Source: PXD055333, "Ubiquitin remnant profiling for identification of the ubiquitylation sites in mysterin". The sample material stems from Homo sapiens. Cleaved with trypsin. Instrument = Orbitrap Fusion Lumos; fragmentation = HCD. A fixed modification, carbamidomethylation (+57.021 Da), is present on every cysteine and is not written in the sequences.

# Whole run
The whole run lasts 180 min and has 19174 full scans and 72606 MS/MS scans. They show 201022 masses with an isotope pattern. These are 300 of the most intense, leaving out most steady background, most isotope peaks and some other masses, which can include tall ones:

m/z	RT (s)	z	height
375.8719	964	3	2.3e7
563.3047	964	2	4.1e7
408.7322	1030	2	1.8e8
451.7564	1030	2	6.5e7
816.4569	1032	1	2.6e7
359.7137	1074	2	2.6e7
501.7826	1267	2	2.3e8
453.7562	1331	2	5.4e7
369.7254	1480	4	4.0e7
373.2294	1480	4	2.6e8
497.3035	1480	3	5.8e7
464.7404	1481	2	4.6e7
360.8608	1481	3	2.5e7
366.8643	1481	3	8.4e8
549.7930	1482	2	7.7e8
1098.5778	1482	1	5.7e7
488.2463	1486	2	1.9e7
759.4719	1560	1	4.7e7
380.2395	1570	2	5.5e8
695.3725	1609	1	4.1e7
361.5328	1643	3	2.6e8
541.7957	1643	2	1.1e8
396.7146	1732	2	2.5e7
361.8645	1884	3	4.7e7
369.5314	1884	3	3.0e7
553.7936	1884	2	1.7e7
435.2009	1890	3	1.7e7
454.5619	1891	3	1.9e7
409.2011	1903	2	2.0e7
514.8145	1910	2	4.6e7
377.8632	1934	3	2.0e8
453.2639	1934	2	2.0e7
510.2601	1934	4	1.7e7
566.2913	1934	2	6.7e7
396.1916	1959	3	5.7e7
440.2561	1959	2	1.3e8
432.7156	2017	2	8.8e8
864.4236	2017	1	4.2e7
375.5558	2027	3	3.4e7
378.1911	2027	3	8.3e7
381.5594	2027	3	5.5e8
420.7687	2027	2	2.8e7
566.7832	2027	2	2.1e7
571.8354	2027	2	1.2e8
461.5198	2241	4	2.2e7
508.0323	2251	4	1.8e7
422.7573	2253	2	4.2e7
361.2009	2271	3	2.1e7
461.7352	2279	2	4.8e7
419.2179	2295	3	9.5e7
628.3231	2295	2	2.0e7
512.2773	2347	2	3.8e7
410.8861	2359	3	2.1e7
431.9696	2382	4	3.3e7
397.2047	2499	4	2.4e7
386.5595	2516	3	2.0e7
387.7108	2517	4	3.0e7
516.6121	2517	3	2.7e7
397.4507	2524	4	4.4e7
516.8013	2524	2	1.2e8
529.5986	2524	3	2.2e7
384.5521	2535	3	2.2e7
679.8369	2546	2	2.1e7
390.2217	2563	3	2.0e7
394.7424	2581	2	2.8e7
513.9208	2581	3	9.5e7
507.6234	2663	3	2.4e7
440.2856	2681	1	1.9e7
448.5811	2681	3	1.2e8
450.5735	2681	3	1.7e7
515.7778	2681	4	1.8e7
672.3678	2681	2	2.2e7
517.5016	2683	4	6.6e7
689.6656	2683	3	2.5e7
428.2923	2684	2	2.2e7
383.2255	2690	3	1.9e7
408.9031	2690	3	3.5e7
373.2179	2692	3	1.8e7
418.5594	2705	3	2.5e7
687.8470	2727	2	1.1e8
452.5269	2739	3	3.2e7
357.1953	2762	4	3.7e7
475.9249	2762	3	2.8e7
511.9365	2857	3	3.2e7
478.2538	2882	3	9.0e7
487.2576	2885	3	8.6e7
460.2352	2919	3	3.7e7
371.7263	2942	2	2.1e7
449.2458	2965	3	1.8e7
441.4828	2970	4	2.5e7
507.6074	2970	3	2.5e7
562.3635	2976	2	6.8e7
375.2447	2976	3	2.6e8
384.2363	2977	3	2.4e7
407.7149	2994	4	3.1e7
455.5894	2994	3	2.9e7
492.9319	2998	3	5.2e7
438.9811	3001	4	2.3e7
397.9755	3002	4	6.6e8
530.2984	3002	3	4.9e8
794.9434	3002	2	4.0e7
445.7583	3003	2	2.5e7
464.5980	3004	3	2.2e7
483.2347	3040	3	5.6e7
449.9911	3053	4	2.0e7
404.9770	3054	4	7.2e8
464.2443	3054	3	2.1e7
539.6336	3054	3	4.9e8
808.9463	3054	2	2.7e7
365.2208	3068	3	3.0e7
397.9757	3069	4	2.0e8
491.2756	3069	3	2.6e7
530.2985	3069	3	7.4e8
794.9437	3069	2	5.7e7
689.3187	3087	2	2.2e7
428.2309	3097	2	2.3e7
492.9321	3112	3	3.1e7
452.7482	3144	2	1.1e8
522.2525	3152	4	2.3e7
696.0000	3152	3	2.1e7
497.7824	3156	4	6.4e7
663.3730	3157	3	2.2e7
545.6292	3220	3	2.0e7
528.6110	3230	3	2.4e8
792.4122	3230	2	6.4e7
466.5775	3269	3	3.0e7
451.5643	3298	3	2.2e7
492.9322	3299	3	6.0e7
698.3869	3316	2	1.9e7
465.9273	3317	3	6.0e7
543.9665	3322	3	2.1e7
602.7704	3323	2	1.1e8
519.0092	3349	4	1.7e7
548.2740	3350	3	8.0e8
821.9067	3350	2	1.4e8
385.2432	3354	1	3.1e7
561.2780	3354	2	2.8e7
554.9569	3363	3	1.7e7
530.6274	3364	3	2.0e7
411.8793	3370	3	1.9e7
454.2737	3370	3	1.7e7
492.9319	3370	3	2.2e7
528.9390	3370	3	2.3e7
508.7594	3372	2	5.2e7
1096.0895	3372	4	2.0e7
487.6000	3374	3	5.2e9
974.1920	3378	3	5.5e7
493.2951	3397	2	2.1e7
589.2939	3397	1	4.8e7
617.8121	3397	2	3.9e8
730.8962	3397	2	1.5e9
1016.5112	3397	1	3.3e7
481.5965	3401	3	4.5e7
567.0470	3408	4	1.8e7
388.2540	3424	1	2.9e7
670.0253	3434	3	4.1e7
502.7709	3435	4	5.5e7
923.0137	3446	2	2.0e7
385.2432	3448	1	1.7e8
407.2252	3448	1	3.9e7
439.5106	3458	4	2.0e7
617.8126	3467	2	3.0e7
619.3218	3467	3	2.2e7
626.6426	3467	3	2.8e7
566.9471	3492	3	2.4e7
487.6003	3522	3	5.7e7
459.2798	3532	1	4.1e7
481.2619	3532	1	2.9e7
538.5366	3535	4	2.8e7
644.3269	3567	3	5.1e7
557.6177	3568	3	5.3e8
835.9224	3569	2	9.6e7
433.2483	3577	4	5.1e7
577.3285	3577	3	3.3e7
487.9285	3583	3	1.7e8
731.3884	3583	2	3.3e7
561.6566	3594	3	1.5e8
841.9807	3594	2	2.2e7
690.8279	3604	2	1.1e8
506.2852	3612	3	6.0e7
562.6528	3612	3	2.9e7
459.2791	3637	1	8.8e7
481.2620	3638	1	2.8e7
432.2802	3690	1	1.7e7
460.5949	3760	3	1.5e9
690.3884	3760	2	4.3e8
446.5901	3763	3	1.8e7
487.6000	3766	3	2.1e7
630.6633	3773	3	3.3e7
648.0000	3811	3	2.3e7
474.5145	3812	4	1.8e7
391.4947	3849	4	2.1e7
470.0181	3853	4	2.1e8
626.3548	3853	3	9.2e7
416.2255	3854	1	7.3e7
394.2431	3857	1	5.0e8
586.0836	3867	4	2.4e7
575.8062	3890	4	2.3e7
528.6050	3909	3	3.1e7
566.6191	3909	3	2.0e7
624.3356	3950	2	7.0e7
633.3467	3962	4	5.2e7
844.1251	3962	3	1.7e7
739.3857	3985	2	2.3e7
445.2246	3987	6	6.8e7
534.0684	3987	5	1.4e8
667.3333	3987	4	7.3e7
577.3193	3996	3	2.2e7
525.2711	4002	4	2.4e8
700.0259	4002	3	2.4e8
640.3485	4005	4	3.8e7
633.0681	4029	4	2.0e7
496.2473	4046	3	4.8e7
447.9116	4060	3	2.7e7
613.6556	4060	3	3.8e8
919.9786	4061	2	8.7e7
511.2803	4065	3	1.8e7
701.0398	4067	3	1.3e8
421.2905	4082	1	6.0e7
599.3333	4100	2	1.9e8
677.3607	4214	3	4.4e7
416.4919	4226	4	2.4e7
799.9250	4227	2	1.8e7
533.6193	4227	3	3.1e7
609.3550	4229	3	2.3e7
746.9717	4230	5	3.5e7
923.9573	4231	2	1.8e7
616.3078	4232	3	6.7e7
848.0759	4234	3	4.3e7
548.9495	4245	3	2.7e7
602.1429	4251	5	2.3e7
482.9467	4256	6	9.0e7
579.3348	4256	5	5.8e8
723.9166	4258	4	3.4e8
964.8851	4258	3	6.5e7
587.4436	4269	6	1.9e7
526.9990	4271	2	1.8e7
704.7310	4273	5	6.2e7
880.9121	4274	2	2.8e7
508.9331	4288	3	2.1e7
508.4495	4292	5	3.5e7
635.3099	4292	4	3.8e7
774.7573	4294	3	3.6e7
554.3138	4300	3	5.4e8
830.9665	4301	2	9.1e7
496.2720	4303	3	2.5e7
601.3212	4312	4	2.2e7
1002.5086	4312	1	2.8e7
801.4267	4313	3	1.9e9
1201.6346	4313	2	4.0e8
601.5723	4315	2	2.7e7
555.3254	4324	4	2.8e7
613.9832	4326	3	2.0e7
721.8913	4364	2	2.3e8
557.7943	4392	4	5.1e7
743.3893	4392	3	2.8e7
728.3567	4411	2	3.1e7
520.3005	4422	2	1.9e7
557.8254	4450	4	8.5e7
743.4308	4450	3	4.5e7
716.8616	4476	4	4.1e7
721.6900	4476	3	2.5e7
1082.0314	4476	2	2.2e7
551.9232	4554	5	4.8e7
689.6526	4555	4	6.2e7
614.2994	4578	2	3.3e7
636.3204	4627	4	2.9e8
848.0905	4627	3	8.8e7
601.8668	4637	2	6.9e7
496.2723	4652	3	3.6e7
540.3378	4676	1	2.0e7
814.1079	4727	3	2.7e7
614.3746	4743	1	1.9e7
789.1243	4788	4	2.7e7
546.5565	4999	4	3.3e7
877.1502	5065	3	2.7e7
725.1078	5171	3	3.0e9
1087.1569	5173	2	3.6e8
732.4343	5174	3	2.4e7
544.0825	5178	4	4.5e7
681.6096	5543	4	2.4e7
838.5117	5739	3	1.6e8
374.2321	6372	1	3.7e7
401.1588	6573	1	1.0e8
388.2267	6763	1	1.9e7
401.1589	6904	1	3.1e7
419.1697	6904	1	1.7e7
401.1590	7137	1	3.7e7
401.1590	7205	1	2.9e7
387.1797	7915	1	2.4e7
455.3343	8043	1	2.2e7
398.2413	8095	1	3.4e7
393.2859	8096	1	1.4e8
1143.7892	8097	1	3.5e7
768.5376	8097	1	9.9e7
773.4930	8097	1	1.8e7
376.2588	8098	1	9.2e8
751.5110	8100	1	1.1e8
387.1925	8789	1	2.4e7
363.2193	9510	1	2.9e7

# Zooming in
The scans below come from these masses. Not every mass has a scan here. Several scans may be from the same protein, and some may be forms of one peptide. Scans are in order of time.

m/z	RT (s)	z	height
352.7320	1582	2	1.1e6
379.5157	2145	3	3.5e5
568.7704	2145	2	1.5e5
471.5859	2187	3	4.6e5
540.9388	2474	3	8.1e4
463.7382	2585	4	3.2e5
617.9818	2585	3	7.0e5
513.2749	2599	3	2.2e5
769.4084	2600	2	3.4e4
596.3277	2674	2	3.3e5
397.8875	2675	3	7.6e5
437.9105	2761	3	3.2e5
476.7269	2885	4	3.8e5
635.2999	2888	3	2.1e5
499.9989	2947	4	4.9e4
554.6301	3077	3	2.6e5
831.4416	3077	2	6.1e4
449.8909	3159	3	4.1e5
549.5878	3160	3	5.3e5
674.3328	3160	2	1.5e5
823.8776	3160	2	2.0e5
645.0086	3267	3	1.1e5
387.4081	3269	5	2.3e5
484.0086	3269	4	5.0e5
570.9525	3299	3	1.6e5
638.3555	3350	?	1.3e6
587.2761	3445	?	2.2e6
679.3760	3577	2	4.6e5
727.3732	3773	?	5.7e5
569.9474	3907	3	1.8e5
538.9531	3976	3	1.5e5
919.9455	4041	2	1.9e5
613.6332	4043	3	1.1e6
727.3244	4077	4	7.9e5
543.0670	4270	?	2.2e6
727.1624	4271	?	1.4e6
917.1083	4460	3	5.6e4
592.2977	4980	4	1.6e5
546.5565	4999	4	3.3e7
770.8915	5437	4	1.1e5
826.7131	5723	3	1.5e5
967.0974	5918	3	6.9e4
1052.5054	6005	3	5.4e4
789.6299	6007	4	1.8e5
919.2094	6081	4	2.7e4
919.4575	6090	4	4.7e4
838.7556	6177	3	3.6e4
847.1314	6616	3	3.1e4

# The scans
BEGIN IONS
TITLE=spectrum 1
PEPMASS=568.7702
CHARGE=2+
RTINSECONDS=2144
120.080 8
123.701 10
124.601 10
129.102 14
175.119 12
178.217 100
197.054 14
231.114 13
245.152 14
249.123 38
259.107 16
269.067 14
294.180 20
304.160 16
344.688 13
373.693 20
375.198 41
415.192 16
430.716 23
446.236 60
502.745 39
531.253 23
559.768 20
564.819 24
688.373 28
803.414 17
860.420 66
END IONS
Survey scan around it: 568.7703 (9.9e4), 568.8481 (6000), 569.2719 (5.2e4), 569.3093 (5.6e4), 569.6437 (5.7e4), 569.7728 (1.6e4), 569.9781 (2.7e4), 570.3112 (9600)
Fragment annotation:
mz,ion
860.420,y_7
446.236,y_4
375.198,y_3
249.123,a_2
688.373,y_5
430.716,y_7++
559.768,prec-H2O++
304.160,y_2
415.192,internal-GDK(+114.04)
259.107,b_2-H2O
344.688,y_5++
175.119,y_1
120.080,F immonium
Candidate sequences:
* EFGDK(+114.04)AAER (99%)
Source protein: G-protein-signaling modulator 1 (GPSM1, Q86YR5) (or a close relative)

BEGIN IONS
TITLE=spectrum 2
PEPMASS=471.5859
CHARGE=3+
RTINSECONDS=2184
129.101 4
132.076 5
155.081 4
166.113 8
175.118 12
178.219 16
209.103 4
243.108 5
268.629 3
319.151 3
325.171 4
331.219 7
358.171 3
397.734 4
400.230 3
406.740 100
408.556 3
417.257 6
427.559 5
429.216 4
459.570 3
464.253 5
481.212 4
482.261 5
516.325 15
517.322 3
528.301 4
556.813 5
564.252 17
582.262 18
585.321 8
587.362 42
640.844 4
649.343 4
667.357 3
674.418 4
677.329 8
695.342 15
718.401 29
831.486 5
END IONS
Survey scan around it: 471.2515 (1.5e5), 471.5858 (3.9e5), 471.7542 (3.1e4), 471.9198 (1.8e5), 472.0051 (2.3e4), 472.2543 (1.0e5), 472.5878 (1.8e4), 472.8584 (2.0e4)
Fragment annotation:
mz,ion
587.362,y_4
718.401,y_5
582.262,b_6
564.252,b_6-H2O
516.325,y_3
695.342,b_7
175.118,y_1
677.329,b_7-H2O
417.257,y_2
831.486,y_6
209.103,b_2
481.212,b_5
319.151,b_3-H2O
400.230,y_2-NH3
Candidate sequences:
* HAQSGTIMAVK(+114.04)R (99%)
Source protein: Dual specificity mitogen-activated protein kinase kinase 3 (MAP2K3, P46734)

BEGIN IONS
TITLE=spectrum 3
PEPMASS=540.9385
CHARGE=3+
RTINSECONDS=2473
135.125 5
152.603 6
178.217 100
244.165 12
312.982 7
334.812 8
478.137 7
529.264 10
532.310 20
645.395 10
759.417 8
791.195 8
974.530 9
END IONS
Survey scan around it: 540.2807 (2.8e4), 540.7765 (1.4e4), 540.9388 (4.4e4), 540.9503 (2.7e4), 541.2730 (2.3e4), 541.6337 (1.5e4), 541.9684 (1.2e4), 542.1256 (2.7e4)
Fragment annotation:
mz,ion
532.310,y_5
645.395,y_6
974.530,y_10
Candidate sequences:
* M(+15.99)GEAK(+114.04)ASGNLGNTLK (60%)
* something else (40%)
Source protein: G-protein-signaling modulator 1 (GPSM1, Q86YR5), if the peptide is right

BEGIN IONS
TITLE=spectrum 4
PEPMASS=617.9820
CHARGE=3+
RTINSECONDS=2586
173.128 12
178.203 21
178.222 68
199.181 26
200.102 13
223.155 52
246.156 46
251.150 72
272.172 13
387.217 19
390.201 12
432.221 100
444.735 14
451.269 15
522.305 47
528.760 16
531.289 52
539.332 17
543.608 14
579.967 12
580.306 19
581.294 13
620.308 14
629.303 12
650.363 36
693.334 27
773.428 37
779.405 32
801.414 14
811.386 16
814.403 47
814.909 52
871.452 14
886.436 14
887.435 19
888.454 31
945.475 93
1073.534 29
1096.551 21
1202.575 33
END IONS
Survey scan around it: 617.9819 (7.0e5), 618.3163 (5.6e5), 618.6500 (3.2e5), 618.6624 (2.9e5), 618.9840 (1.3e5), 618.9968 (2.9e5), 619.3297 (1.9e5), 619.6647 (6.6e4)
Fragment annotation:
mz,ion
432.221,y_4
945.475,y_8
251.150,b_2
223.155,a_2
531.289,y_5
522.305,b_5
246.156,y_2
773.428,y_6
650.363,b_6
1202.575,y_10
779.405,b_7
888.454,y_7
1073.534,y_9
387.217,y_6++
528.760,y_9-NH3++
451.269,b_4
444.735,y_7++
200.102,internal-AQ
Candidate sequences:
* HLSIAQEQGDK(+114.04)VGEAR (99%)
Source protein: G-protein-signaling modulator 1 (GPSM1, Q86YR5)

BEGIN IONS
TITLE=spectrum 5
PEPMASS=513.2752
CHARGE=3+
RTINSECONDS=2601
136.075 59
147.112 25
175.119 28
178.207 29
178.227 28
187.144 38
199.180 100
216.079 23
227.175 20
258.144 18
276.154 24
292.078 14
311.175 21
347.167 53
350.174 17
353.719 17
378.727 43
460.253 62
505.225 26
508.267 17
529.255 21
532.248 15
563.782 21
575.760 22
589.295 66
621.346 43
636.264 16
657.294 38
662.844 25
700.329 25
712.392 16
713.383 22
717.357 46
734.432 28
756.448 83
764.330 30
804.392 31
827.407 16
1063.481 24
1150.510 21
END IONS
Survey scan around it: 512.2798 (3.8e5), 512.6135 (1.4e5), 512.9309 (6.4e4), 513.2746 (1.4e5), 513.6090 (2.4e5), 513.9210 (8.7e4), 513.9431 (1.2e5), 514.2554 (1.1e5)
Fragment annotation:
mz,ion
589.295,y_5
460.253,y_4
347.167,y_3
717.357,y_6
621.346,b_4
804.392,y_7
175.119,y_1
734.432,b_5
700.329,y_6-NH3
311.175,b_4++
350.174,y_6-H2O++
Candidate sequences:
* K(+114.04)HLQISQEIGDR (99%)
Source protein: G-protein-signaling modulator 1 (GPSM1, Q86YR5)

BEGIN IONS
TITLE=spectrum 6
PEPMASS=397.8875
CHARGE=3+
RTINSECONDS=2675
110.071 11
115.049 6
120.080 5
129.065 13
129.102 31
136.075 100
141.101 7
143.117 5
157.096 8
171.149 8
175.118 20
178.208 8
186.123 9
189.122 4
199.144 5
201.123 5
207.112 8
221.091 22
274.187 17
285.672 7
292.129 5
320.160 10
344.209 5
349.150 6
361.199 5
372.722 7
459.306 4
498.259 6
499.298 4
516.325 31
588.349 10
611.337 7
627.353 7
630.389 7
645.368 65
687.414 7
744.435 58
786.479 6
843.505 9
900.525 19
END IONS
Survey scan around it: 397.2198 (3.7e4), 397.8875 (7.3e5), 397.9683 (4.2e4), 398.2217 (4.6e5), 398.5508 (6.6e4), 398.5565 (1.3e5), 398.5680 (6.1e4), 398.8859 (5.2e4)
Fragment annotation:
mz,ion
136.075,Y immonium
645.368,y_4
744.435,y_5
129.102,internal-GV-CO
516.325,y_3
221.091,internal-YG
175.118,y_1
900.525,y_7
274.187,y_2
129.065,b_2
320.160,internal-YGV
843.505,y_6
171.149,internal-VV-CO
157.096,internal-GV
627.353,y_4-H2O
372.722,y_5++
349.150,b_4
199.144,internal-VV
292.129,b_3
499.298,y_3-NH3
Candidate sequences:
* GAYGVVEK(+114.04)VR (99%)
Source protein: Dual specificity mitogen-activated protein kinase kinase 3 (MAP2K3, P46734)

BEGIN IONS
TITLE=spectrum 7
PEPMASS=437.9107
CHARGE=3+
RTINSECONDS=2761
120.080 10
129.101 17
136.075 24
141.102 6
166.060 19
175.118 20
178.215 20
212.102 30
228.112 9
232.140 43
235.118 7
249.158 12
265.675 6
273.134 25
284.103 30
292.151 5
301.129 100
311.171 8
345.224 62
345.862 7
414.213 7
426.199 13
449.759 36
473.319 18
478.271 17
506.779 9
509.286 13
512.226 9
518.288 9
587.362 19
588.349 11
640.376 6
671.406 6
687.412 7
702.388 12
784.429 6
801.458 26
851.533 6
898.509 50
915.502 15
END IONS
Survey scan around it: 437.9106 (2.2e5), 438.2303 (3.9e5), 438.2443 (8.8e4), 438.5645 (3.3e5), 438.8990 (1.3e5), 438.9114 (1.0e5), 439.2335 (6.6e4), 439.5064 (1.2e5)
Fragment annotation:
mz,ion
301.129,internal-YH
345.224,y_3
898.509,y_8
232.140,y_2
449.759,y_8++
212.102,internal-PN
801.458,y_7
273.134,internal-YH-CO
136.075,Y immonium
175.118,y_1
473.319,y_4
426.199,internal-PNVD
509.286,y_9-H2O++
249.158,a_2
588.349,y_5
512.226,internal-YHPN
518.288,y_9++
311.171,internal-PNV
345.862,y_9+++
687.412,y_6
414.213,b_3
235.118,internal-HP
784.429,y_7-NH3
Candidate sequences:
* IYHPNVDKLGR (99%)
Source protein: Ubiquitin-conjugating enzyme E2 N (UBE2N, P61088)

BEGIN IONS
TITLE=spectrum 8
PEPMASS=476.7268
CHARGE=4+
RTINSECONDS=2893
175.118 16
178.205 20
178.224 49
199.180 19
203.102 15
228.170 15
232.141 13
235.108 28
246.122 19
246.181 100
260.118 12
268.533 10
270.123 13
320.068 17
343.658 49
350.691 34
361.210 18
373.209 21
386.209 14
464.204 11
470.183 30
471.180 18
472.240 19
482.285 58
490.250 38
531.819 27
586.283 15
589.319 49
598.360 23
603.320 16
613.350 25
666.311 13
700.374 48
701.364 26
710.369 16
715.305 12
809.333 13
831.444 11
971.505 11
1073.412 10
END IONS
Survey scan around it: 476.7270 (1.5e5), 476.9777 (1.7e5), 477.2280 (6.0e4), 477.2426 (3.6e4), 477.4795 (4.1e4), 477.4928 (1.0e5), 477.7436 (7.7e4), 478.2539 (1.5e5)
Fragment annotation:
mz,ion
246.181,y_2
589.319,y_5
490.250,y_4
470.183,b_5
472.240,y_4-H2O
361.210,y_3
228.170,y_2-H2O
586.283,internal-K(+114.04)VED
Candidate sequences:
* MSHGGPFTEEK(+114.04)VEDVK (90%)
Source protein: Solute carrier family 15 member 4 (SLC15A4, Q8N697)

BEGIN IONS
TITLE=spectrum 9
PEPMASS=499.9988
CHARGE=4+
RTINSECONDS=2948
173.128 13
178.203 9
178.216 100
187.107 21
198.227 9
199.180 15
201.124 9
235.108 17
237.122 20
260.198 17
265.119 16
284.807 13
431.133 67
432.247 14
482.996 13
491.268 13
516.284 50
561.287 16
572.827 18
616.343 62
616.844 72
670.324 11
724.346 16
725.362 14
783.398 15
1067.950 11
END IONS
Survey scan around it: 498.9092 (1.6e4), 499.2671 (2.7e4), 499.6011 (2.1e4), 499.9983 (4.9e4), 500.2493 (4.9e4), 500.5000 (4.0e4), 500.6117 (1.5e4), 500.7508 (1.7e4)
Fragment annotation:
mz,ion
260.198,y_2
724.346,y_6
561.287,y_5
432.247,y_4
201.124,a_2
Candidate sequences:
* LDTK(+114.04)EEKSVEYEGDLK (45%)
* LDTKEEK(+114.04)SVEYEGDLK (45%)
The doubt is over which residue is modified.
Source protein: TP53-binding protein 1 (TP53BP1, Q12888)

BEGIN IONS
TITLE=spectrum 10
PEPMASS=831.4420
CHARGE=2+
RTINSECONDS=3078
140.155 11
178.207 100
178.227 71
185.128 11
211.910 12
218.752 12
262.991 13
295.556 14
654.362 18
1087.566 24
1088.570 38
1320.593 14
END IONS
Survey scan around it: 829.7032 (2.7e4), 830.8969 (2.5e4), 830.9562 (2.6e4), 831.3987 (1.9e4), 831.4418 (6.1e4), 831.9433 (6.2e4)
Fragment annotation:
mz,ion
1087.566,y_9
654.362,y_5
185.128,b_2
Candidate sequences:
* ALYNIGNVYHAK(+114.04)GK (50%)
* ALYNIGNVYHAKGK(+114.04) (5%)
* something else (45%)
The doubt is over which residue is modified.
Source protein: G-protein-signaling modulator 1 (GPSM1, Q86YR5) (or a close relative), if the peptide is right

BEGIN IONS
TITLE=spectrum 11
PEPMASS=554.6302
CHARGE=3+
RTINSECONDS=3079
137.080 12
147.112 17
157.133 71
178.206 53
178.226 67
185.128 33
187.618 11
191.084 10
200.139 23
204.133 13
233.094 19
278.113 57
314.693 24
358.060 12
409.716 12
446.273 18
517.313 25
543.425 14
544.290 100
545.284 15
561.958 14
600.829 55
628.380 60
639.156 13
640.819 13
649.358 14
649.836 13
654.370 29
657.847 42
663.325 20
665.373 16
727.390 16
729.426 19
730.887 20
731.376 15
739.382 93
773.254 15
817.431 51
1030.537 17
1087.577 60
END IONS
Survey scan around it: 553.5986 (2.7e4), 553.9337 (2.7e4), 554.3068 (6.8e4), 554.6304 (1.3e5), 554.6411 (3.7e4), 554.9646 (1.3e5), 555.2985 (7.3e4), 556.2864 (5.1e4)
Fragment annotation:
mz,ion
544.290,y_9++
739.382,y_12++
157.133,a_2
1087.577,y_9
278.113,internal-YN
600.829,y_10++
817.431,y_6
657.847,y_11++
185.128,b_2
654.370,y_5
517.313,y_4
446.273,y_3
1030.537,y_8
147.112,y_1
204.133,y_2
Candidate sequences:
* ALYNIGNVYHAK(+114.04)GK (90%)
* ALYNLGNVYHAK(+114.04)GK (5%)
Leucine and isoleucine cannot be told apart here.
Source protein: G-protein-signaling modulator 1 (GPSM1, Q86YR5) (or a close relative)

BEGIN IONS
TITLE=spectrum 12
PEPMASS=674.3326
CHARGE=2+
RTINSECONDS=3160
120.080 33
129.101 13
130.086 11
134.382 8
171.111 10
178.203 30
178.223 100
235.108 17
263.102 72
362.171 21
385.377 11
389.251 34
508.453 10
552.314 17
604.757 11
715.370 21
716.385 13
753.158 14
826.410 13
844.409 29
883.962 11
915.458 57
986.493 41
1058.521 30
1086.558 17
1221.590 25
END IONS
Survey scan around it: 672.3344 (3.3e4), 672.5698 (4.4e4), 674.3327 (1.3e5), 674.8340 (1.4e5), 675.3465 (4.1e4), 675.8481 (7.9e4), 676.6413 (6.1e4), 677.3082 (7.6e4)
Fragment annotation:
mz,ion
263.102,b_2
915.458,y_6
986.493,y_7
389.251,y_2
120.080,F immonium
362.171,b_3
552.314,y_3
235.108,a_2
129.101,y_1-H2O
826.410,y_5-H2O
130.086,y_1-NH3
171.111,internal-VA
Candidate sequences:
* FDVAAEYYK(+114.04)K (98%)
Source protein: G-protein-signaling modulator 1 (GPSM1, Q86YR5)

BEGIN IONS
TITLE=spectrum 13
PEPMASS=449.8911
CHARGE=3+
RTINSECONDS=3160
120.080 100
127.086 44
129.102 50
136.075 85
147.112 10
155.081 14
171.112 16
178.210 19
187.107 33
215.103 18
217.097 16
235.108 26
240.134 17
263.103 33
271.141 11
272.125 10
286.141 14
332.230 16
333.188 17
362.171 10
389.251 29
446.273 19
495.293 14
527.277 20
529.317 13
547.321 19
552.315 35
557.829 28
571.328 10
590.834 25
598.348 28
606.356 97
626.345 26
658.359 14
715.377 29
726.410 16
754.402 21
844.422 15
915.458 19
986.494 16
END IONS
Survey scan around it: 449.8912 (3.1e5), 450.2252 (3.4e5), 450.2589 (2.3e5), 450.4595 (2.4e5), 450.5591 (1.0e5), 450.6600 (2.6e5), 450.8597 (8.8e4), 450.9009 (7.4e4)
The same neutral mass as scan 12, at another charge and at about the same time. Shared peaks include that scan's b_2, b_3, y_2, y_3, y_6 and y_7.
Fragment annotation:
mz,ion
120.080,F immonium
136.075,Y immonium
129.102,y_1-H2O
552.315,y_3
263.103,b_2
389.251,y_2
715.377,y_4
235.108,a_2
915.458,y_6
986.494,y_7
844.422,y_5
286.141,internal-DVA
272.125,internal-AAE
362.171,b_3
147.112,y_1
Candidate sequences:
* FDVAAEYYK(+114.04)K (99%)
Source protein: G-protein-signaling modulator 1 (GPSM1, Q86YR5)

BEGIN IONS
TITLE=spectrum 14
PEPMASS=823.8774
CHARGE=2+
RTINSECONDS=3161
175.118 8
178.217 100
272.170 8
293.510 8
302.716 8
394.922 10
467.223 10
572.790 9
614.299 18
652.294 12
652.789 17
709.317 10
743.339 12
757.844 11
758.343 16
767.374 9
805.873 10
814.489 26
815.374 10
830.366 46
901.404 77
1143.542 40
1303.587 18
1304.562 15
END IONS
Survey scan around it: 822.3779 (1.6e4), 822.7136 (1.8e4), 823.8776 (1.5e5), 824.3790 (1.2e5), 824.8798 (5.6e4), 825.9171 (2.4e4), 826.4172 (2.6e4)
Fragment annotation:
mz,ion
901.404,y_7
830.366,y_6
1143.542,y_8
614.299,y_4
1303.587,y_9
743.339,y_5
652.294,y_9++
815.374,prec-NH3++
467.223,y_3
175.118,y_1
Candidate sequences:
* ETLCK(+114.04)ASEFYER (99%)
Source protein: G-protein-signaling modulator 1 (GPSM1, Q86YR5)

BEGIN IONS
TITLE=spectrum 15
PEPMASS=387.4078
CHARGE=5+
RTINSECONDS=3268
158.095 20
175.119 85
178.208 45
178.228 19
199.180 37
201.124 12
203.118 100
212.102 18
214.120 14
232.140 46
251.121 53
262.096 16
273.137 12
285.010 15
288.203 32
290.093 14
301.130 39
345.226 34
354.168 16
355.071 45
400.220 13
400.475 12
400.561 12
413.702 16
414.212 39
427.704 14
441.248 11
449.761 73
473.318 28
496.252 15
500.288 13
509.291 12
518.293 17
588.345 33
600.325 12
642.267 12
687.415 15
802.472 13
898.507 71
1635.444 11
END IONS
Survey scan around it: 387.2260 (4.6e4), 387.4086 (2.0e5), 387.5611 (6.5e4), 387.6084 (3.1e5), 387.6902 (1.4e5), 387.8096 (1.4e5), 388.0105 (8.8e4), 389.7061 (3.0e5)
Compared with scan 7, the neutral mass is about 621.29 Da heavier. The peaks in common include that scan's y_2, y_3, y_4, y_5, y_6, y_8, y_8++ and y_9++.
Fragment annotation:
mz,ion
175.119,y_1
449.761,y_8++
898.507,y_8
251.121,a_2
232.140,y_2
414.212,internal-IYH
301.130,internal-YH
345.226,y_3
588.345,y_5
473.318,y_4
158.095,y_1-NH3
212.102,internal-PN
518.293,y_9++
687.415,y_6
214.120,internal-NV
400.220,y_10+++
509.291,y_9-H2O++
273.137,internal-YH-CO
441.248,y_8-NH3++
Candidate sequences:
* FMTK(+114.04)IYHPNVDKLGR (99%)
Source protein: Ubiquitin-conjugating enzyme E2 N (UBE2N, P61088)

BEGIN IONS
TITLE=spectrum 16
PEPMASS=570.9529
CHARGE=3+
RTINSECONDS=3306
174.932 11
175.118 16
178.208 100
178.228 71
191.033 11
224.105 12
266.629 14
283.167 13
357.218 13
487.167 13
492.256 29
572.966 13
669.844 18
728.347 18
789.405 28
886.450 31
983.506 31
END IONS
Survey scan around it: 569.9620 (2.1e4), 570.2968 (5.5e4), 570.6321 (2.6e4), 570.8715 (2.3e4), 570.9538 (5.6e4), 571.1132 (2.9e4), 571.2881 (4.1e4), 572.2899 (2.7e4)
Fragment annotation:
mz,ion
983.506,y_7
886.450,y_6
492.256,y_7++
789.405,y_5
728.347,b_6
175.118,y_1
487.167,b_4
Candidate sequences:
* (+42.01)-ADEEKLPPGWEK(+114.04)R (90%)
Source protein: Peptidyl-prolyl cis-trans isomerase NIMA-interacting 1 (PIN1, Q13526) (or a close relative)

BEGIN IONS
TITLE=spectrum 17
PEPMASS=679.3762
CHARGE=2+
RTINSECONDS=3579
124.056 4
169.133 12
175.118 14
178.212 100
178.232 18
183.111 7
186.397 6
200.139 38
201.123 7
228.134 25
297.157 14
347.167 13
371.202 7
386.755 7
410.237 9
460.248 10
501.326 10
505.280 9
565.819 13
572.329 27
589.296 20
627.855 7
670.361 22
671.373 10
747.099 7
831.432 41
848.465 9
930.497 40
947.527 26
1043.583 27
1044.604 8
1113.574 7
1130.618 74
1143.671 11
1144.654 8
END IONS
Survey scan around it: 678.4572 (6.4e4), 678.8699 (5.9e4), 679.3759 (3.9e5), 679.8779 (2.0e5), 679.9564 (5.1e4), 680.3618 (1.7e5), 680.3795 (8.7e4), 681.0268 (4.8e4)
Fragment annotation:
mz,ion
1130.618,y_9
831.432,y_6
930.497,y_7
200.139,a_2
1043.583,y_8
228.134,b_2
670.361,prec-H2O++
589.296,y_5
175.118,y_1
297.157,b_3-H2O
565.819,y_9++
347.167,y_3
460.248,y_4
410.237,b_4-H2O
1113.574,y_9-NH3
201.123,internal-LS
183.111,internal-LS-H2O
Candidate sequences:
* NLSLVK(+114.04)ELGDR (99%)
Source protein: G-protein-signaling modulator 1 (GPSM1, Q86YR5)

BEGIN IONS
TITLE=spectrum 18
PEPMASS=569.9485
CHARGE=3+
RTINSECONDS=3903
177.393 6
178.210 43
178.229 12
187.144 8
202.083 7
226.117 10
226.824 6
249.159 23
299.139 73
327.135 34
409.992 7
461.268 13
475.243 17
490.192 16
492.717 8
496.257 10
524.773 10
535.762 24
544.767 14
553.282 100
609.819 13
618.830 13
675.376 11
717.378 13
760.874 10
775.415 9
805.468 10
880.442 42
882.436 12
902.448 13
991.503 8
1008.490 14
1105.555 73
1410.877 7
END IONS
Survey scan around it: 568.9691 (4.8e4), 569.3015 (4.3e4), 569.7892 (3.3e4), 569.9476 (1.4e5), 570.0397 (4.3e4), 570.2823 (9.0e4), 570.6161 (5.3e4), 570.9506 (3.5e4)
Fragment annotation:
mz,ion
553.282,y_7++
299.139,a_2
1105.555,y_7
880.442,y_5
327.135,b_2
475.243,y_3
490.192,b_3
1008.490,y_6
544.767,y_7-NH3++
609.819,y_8++
717.378,y_4
226.117,internal-PQ
Candidate sequences:
* YYYIPQYK(+114.04)NWR (99%)
Source protein: NADH dehydrogenase [ubiquinone] 1 alpha subcomplex assembly factor 2 (NDUFAF2, Q8N183)

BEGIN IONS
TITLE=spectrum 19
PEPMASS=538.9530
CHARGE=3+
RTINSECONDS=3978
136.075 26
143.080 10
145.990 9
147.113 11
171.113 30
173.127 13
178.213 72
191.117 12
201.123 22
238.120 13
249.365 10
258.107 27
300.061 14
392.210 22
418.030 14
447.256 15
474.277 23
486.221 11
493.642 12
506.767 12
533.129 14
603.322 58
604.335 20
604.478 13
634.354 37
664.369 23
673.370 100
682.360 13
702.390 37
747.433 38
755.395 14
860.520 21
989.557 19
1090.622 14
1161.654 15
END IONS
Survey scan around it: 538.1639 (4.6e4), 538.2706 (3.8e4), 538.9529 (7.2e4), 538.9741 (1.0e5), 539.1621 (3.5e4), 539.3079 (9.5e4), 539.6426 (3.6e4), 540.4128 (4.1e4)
Fragment annotation:
mz,ion
603.322,y_4
702.390,y_5
258.107,b_3
474.277,y_3
143.080,b_2
Candidate sequences:
* AADISLDNLVEGK(+114.04)R (90%)
Source protein: TP53-binding protein 1 (TP53BP1, Q12888)

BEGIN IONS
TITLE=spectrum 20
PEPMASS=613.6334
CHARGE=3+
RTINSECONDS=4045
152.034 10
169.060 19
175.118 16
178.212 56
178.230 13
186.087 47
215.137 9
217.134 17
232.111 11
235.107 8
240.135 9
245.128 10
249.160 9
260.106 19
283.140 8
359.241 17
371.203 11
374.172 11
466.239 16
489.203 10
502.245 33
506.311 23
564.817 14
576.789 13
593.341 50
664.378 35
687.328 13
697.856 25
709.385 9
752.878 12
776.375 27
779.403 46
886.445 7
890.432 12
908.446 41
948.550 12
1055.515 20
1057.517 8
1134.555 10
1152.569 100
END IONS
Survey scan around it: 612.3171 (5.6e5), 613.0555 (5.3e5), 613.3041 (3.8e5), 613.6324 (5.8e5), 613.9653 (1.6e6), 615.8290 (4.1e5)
Fragment annotation:
mz,ion
1152.569,y_10
593.341,y_5
186.087,b_2
779.403,y_7
908.446,y_8
664.378,y_6
502.245,internal-MQK(+114.04)
697.856,y_11++
506.311,y_4
1055.515,y_9
260.106,internal-QM
169.060,b_2-NH3
359.241,y_3
217.134,internal-PF-CO
175.118,y_1
687.328,b_5
576.789,y_10++
752.878,y_12-H2O++
890.432,y_8-H2O
371.203,internal-QK(+114.04)
374.172,internal-PFE
232.111,internal-QM-CO
1134.555,y_10-H2O
245.128,internal-PF
235.107,internal-SF
Candidate sequences:
* GQMQK(+114.04)PFEDASFALR (99%)
Source protein: Peptidyl-prolyl cis-trans isomerase NIMA-interacting 1 (PIN1, Q13526)

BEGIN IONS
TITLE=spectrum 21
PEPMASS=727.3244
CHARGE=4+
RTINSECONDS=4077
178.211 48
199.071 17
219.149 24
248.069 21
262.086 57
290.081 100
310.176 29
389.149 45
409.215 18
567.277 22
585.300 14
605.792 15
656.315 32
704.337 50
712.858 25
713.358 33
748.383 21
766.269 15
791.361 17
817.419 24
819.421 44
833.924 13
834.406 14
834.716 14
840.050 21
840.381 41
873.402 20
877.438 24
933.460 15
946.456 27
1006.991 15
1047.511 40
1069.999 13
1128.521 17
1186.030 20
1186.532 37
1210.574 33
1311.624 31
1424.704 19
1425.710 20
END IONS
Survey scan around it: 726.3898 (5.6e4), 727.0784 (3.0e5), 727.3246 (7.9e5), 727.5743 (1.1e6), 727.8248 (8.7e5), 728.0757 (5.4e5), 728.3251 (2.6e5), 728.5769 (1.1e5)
Fragment annotation:
mz,ion
290.081,b_2
262.086,a_2
704.337,y_5
389.149,b_3
840.381,y_19+++ isotope
1047.511,y_8
1186.532,y_18++ isotope
1210.574,y_9
713.358,y_11++ isotope
656.315,y_10++
1311.624,y_10
310.176,y_2
946.456,y_7
712.858,y_11++
817.419,y_6
877.438,y_13++
567.277,y_4
840.050,y_19+++
1186.030,y_18++
1425.710,y_11 isotope
1424.704,y_11
409.215,y_6++
1128.521,y_17++
766.269,b_6
605.792,y_9++
585.300,y_13+++
833.924,y_12++
Candidate sequences:
* CEVFDDEEESK(+114.04)LTYTEIHQEYK (99%)
Source protein: Cilia- and flagella-associated protein 36 (CFAP36, Q96G28)

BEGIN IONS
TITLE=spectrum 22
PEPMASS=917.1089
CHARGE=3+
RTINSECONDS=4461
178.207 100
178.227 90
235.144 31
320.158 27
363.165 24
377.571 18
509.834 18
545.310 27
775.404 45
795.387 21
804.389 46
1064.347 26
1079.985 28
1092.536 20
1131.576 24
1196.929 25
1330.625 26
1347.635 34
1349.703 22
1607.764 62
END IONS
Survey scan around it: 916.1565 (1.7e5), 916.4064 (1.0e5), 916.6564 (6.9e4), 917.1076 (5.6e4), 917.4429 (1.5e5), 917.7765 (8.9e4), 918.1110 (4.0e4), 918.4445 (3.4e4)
Fragment annotation:
mz,ion
1607.764,y_12
804.389,y_12++
775.404,y_5
1347.635,y_10
235.144,a_2
545.310,y_3
320.158,b_3
1330.625,y_10-NH3
363.165,internal-YGAA
1131.576,y_8
795.387,y_12-H2O++
Candidate sequences:
* VYGAAIQFYEPYSEENLTEK(+114.04)QR (90%)
Source protein: C-myc promoter-binding protein (DENND4A, Q7Z401)

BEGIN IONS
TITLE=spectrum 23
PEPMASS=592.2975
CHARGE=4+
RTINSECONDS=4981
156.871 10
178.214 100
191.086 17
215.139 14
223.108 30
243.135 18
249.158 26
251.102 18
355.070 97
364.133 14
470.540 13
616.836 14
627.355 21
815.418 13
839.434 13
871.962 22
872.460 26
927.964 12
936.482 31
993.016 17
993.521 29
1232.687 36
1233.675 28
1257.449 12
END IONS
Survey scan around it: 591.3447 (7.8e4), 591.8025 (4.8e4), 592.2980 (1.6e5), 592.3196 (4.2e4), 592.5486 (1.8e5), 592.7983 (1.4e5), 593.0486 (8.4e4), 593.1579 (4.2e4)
Fragment annotation:
mz,ion
1232.687,y_9
936.482,y_14++
993.521,y_15++ isotope
872.460,y_13++ isotope
871.962,y_13++
627.355,y_4
191.086,a_2
993.016,y_15++
364.133,b_3-H2O
815.418,y_12++
927.964,y_14-NH3++
Candidate sequences:
* MSYLELMEHPFFTLHK(+114.04)TK (80%)
* MSYLELMEHPFFTLHKTK(+114.04) (10%)
The doubt is over which residue is modified.
Source protein: Dual specificity mitogen-activated protein kinase kinase 3 (MAP2K3, P46734)

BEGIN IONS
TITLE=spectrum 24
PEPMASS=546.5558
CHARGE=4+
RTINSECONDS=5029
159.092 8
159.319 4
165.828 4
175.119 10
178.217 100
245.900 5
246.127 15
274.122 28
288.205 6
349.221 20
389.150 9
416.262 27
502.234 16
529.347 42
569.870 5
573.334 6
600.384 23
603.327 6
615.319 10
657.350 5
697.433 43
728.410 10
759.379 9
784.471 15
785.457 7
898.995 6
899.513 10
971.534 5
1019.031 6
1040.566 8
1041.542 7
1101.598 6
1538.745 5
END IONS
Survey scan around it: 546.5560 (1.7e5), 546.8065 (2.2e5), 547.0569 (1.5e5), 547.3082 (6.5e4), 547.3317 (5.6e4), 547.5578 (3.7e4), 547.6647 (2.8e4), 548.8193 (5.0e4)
Fragment annotation:
mz,ion
697.433,y_6
529.347,y_4
274.122,b_2
416.262,y_3
600.384,y_5
349.221,y_6++
502.234,b_4
784.471,y_7
246.127,a_2
728.410,b_6
615.319,b_5
175.119,y_1
389.150,internal-CLD
159.092,W immonium
898.995,y_14++
288.205,y_2
971.534,b_8
Candidate sequences:
* ICLDILKDK(+114.04)WSPALQIR (80%)
* ICLDILK(+114.04)DKWSPALQIR (20%)
The doubt is over which residue is modified.
Source protein: Ubiquitin-conjugating enzyme E2 N (UBE2N, P61088)

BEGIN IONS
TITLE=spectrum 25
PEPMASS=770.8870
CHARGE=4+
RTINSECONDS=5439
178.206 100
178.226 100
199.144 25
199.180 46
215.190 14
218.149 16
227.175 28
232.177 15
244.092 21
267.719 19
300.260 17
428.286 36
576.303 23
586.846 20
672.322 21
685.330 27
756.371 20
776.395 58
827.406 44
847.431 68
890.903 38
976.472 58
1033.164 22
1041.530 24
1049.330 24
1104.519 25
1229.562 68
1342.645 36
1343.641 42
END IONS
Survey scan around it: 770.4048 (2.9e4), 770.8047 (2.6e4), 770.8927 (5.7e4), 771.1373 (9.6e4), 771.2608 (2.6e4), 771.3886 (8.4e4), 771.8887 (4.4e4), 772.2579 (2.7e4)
Fragment annotation:
mz,ion
847.431,y_8
776.395,y_7
976.472,y_9
199.180,a_2
428.286,y_4
227.175,b_2
576.303,b_5
218.149,y_2
Candidate sequences:
* LLEGYLK(+114.04)EIGINEDQFQEACTSPLAK (90%)
Source protein: Cilia- and flagella-associated protein 36 (CFAP36, Q96G28)
Probably mixed in: VVIGMDVAASEFFR (2+), giving b_2 199.144, y_5 685.330, y_6 756.371, y_7 827.406, y_11 1229.562, y_12 1342.645

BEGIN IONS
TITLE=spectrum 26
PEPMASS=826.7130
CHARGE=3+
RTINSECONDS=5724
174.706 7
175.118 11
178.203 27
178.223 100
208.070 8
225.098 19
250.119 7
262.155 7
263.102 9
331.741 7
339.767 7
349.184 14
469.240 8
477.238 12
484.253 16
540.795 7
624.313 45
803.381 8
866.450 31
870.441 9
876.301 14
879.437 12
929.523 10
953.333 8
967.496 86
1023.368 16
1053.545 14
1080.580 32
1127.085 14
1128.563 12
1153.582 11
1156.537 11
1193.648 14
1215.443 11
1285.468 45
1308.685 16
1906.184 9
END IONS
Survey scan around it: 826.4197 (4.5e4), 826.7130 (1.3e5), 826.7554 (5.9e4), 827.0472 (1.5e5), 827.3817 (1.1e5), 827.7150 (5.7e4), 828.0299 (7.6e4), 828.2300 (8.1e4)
Fragment annotation:
mz,ion
967.496,y_7
1285.468,b_11
624.313,y_5
1080.580,y_8
866.450,y_6
1023.368,b_9
1308.685,y_10
484.253,y_7++
349.184,y_3
876.301,b_8
1193.648,y_9
477.238,y_4
175.118,y_1
263.102,internal-FD
540.795,y_8++
262.155,y_2
Candidate sequences:
* APSSDEECFFDLLTK(+114.04)FQSSR (99%)
Source protein: G-protein-signaling modulator 1 (GPSM1, Q86YR5)

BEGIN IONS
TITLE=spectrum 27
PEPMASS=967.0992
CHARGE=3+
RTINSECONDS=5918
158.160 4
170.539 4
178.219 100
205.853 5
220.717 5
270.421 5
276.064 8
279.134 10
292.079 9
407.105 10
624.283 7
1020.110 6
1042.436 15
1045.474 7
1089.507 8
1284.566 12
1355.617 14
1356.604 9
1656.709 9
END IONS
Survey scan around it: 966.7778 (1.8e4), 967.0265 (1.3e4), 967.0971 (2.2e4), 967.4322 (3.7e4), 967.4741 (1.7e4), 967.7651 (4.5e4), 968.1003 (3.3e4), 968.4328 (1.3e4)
Fragment annotation:
mz,ion
1042.436,y_9
1355.617,y_11
1284.566,y_10
407.105,b_3
279.134,y_2
292.079,b_2
1045.474,b_18++
624.283,y_5
Candidate sequences:
* MCDFGISGYLVDSVAK(+114.04)TMDAGCKPY (90%)
Source protein: Dual specificity mitogen-activated protein kinase kinase 3 (MAP2K3, P46734)

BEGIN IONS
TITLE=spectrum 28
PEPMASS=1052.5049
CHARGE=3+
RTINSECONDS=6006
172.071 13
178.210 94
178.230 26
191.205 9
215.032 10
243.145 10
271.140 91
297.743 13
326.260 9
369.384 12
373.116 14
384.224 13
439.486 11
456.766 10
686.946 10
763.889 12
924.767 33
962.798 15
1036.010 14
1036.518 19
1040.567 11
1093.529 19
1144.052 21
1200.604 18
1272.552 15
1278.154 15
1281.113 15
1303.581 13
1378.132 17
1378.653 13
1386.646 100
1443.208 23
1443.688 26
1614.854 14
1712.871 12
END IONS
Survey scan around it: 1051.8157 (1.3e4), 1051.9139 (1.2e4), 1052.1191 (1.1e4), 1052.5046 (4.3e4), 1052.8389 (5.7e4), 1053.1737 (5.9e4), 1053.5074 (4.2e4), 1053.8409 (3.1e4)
Fragment annotation:
mz,ion
1386.646,y_23++
271.140,b_3
1443.208,y_24++
1144.052,y_19++
1093.529,y_18++
1036.518,y_17++ isotope
1200.604,y_20++
1378.132,b_24++
1036.010,y_17++
384.224,b_4
172.071,b_2
763.889,y_11++
1712.871,y_13
243.145,a_3
Candidate sequences:
* NGVLPDCLTDGSDVVSDLEHEEMK(+114.04)ILR (90%)
Source protein: Cilia- and flagella-associated protein 36 (CFAP36, Q96G28)

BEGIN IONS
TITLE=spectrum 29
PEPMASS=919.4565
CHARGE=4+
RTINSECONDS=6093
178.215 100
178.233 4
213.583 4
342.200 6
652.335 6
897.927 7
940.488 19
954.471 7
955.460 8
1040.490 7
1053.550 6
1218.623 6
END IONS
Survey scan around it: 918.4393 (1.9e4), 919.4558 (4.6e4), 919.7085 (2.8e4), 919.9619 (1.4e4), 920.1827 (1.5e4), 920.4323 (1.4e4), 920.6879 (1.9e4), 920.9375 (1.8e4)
Fragment annotation:
mz,ion
940.488,b_8
897.927,y_15++
954.471,y_16++
1040.490,y_18++
342.200,b_3
Candidate sequences:
* DILLCDPIPLDTEVTALSEDEYFSAGVVK(+114.04)GHR picked at isotope +1 (60%)
* something else (40%)
Source protein: TP53-binding protein 1 (TP53BP1, Q12888), if the peptide is right

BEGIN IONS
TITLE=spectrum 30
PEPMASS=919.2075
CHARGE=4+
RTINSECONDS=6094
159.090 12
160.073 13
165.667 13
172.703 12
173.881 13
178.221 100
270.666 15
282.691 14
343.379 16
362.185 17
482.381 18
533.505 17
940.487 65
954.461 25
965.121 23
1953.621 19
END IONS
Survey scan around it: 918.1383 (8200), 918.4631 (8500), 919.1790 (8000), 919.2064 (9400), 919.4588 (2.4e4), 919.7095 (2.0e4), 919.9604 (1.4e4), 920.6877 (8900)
Fragment annotation:
mz,ion
940.487,b_8
954.461,y_16++
Candidate sequences:
* DILLCDPIPLDTEVTALSEDEYFSAGVVK(+114.04)GHR (60%)
* something else (40%)
Source protein: TP53-binding protein 1 (TP53BP1, Q12888), if the peptide is right

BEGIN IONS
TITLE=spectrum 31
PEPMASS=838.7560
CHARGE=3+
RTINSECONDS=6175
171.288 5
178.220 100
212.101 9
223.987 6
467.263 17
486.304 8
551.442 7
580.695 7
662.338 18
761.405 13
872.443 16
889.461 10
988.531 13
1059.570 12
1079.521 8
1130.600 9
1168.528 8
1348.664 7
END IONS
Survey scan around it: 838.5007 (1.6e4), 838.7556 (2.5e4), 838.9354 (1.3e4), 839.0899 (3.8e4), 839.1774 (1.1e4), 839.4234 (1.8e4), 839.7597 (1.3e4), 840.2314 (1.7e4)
Fragment annotation:
mz,ion
662.338,y_6
761.405,y_7
988.531,y_9
1059.570,y_10
889.461,y_8
1130.600,y_11
Candidate sequences:
* AGDFK(+114.04)TGVAFFEAAVQVGTEDLK (90%)
Source protein: G-protein-signaling modulator 1 (GPSM1, Q86YR5)

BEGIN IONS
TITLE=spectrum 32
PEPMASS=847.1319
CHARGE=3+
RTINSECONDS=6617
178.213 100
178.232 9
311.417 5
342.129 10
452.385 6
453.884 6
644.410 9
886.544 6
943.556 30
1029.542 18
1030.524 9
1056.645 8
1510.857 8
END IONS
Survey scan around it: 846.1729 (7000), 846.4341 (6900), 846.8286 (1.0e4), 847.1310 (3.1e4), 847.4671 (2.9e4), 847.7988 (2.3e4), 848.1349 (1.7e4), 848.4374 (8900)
Fragment annotation:
mz,ion
943.556,y_9
1029.542,b_8
342.129,internal-PED
644.410,y_6
1056.645,y_10
1510.857,y_14
886.544,y_8
Candidate sequences:
* VLDK(+114.04)NMTIPEDILGEIAVSIVR (60%)
* something else (40%)
Source protein: Dual specificity mitogen-activated protein kinase kinase 3 (MAP2K3, P46734), if the peptide is right

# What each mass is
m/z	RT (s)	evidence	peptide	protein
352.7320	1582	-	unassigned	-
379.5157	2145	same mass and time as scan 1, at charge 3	EFGDK(+114.04)AAER	GPSM1 (or a close relative)
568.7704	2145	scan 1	EFGDK(+114.04)AAER	GPSM1 (or a close relative)
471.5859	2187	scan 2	HAQSGTIMAVK(+114.04)R	MAP2K3
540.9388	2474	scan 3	M(+15.99)GEAK(+114.04)ASGNLGNTLK (uncertain)	GPSM1, if the peptide is right
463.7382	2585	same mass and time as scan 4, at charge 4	HLSIAQEQGDK(+114.04)VGEAR	GPSM1
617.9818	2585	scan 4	HLSIAQEQGDK(+114.04)VGEAR	GPSM1
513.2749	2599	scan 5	K(+114.04)HLQISQEIGDR	GPSM1
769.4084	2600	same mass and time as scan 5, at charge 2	K(+114.04)HLQISQEIGDR	GPSM1
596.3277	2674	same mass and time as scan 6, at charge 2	GAYGVVEK(+114.04)VR	MAP2K3
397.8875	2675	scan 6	GAYGVVEK(+114.04)VR	MAP2K3
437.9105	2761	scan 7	IYHPNVDKLGR	UBE2N
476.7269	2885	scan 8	MSHGGPFTEEK(+114.04)VEDVK	SLC15A4
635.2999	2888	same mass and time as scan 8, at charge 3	MSHGGPFTEEK(+114.04)VEDVK	SLC15A4
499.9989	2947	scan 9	LDTK(+114.04)EEKSVEYEGDLK (site uncertain)	TP53BP1
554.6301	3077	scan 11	ALYNIGNVYHAK(+114.04)GK	GPSM1 (or a close relative)
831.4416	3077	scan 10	ALYNIGNVYHAK(+114.04)GK (uncertain)	GPSM1 (or a close relative), if the peptide is right
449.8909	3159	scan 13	FDVAAEYYK(+114.04)K	GPSM1
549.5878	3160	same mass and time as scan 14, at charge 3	ETLCK(+114.04)ASEFYER	GPSM1
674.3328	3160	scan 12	FDVAAEYYK(+114.04)K	GPSM1
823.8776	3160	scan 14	ETLCK(+114.04)ASEFYER	GPSM1
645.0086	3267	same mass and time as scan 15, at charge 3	FMTK(+114.04)IYHPNVDKLGR	UBE2N
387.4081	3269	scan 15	FMTK(+114.04)IYHPNVDKLGR	UBE2N
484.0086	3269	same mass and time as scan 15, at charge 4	FMTK(+114.04)IYHPNVDKLGR	UBE2N
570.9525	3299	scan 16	(+42.01)-ADEEKLPPGWEK(+114.04)R	PIN1 (or a close relative)
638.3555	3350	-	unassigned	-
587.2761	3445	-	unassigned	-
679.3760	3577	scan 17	NLSLVK(+114.04)ELGDR	GPSM1
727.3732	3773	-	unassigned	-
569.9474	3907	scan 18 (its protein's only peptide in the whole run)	YYYIPQYK(+114.04)NWR	NDUFAF2 (rests on one peptide)
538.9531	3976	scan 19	AADISLDNLVEGK(+114.04)R	TP53BP1
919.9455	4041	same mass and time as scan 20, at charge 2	GQMQK(+114.04)PFEDASFALR	PIN1
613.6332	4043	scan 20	GQMQK(+114.04)PFEDASFALR	PIN1
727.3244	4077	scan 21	CEVFDDEEESK(+114.04)LTYTEIHQEYK	CFAP36
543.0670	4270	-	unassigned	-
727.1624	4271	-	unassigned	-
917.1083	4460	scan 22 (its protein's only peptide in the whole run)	VYGAAIQFYEPYSEENLTEK(+114.04)QR	DENND4A (rests on one peptide)
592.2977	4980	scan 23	MSYLELMEHPFFTLHK(+114.04)TK (site uncertain)	MAP2K3
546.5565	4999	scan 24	ICLDILKDK(+114.04)WSPALQIR (site uncertain)	UBE2N
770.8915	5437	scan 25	LLEGYLK(+114.04)EIGINEDQFQEACTSPLAK	CFAP36
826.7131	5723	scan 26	APSSDEECFFDLLTK(+114.04)FQSSR	GPSM1
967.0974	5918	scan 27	MCDFGISGYLVDSVAK(+114.04)TMDAGCKPY	MAP2K3
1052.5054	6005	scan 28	NGVLPDCLTDGSDVVSDLEHEEMK(+114.04)ILR	CFAP36
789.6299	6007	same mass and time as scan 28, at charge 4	NGVLPDCLTDGSDVVSDLEHEEMK(+114.04)ILR	CFAP36
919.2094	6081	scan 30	DILLCDPIPLDTEVTALSEDEYFSAGVVK(+114.04)GHR (uncertain)	TP53BP1, if the peptide is right
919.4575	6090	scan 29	DILLCDPIPLDTEVTALSEDEYFSAGVVK(+114.04)GHR picked at isotope +1 (uncertain)	TP53BP1, if the peptide is right
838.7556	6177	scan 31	AGDFK(+114.04)TGVAFFEAAVQVGTEDLK	GPSM1
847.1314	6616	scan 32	VLDK(+114.04)NMTIPEDILGEIAVSIVR (uncertain)	MAP2K3, if the peptide is right

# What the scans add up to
- Scans 1, 4, 5, 11, 12, 13, 14, 17, 26 and 31: 9 peptides of G-protein-signaling modulator 1 (GPSM1, Q86YR5). These scans cover residues 41-63, 132-161, 183-205, 241-249, 265-274, 354-365 and 490-509 of its 675 residues. 2 of the peptides could also come from a close relative. Scans 3 and 10 may belong here too.
- Scans 2, 6, 23 and 27: 4 peptides of Dual specificity mitogen-activated protein kinase kinase 3 (MAP2K3, P46734). These scans cover residues 73-94, 206-230 and 314-331 of its 347 residues. Scan 32 may belong here too.
- Scans 7, 15 and 24: 3 peptides of Ubiquitin-conjugating enzyme E2 N (UBE2N, P61088). These scans cover residues 71-102 of its 152 residues.
- Scans 9 and 19: 2 peptides of TP53-binding protein 1 (TP53BP1, Q12888). These scans cover residues 802-817 and 1614-1627 of its 1972 residues. Scans 29 and 30 may belong here too.
- Scans 16 and 20: 2 peptides of Peptidyl-prolyl cis-trans isomerase NIMA-interacting 1 (PIN1, Q13526). These scans cover residues 2-14 and 128-142 of its 163 residues. 1 of the peptides could also come from a close relative.
- Scans 21, 25 and 28: 3 peptides of Cilia- and flagella-associated protein 36 (CFAP36, Q96G28). These scans cover residues 37-58, 64-89 and 132-158 of its 342 residues.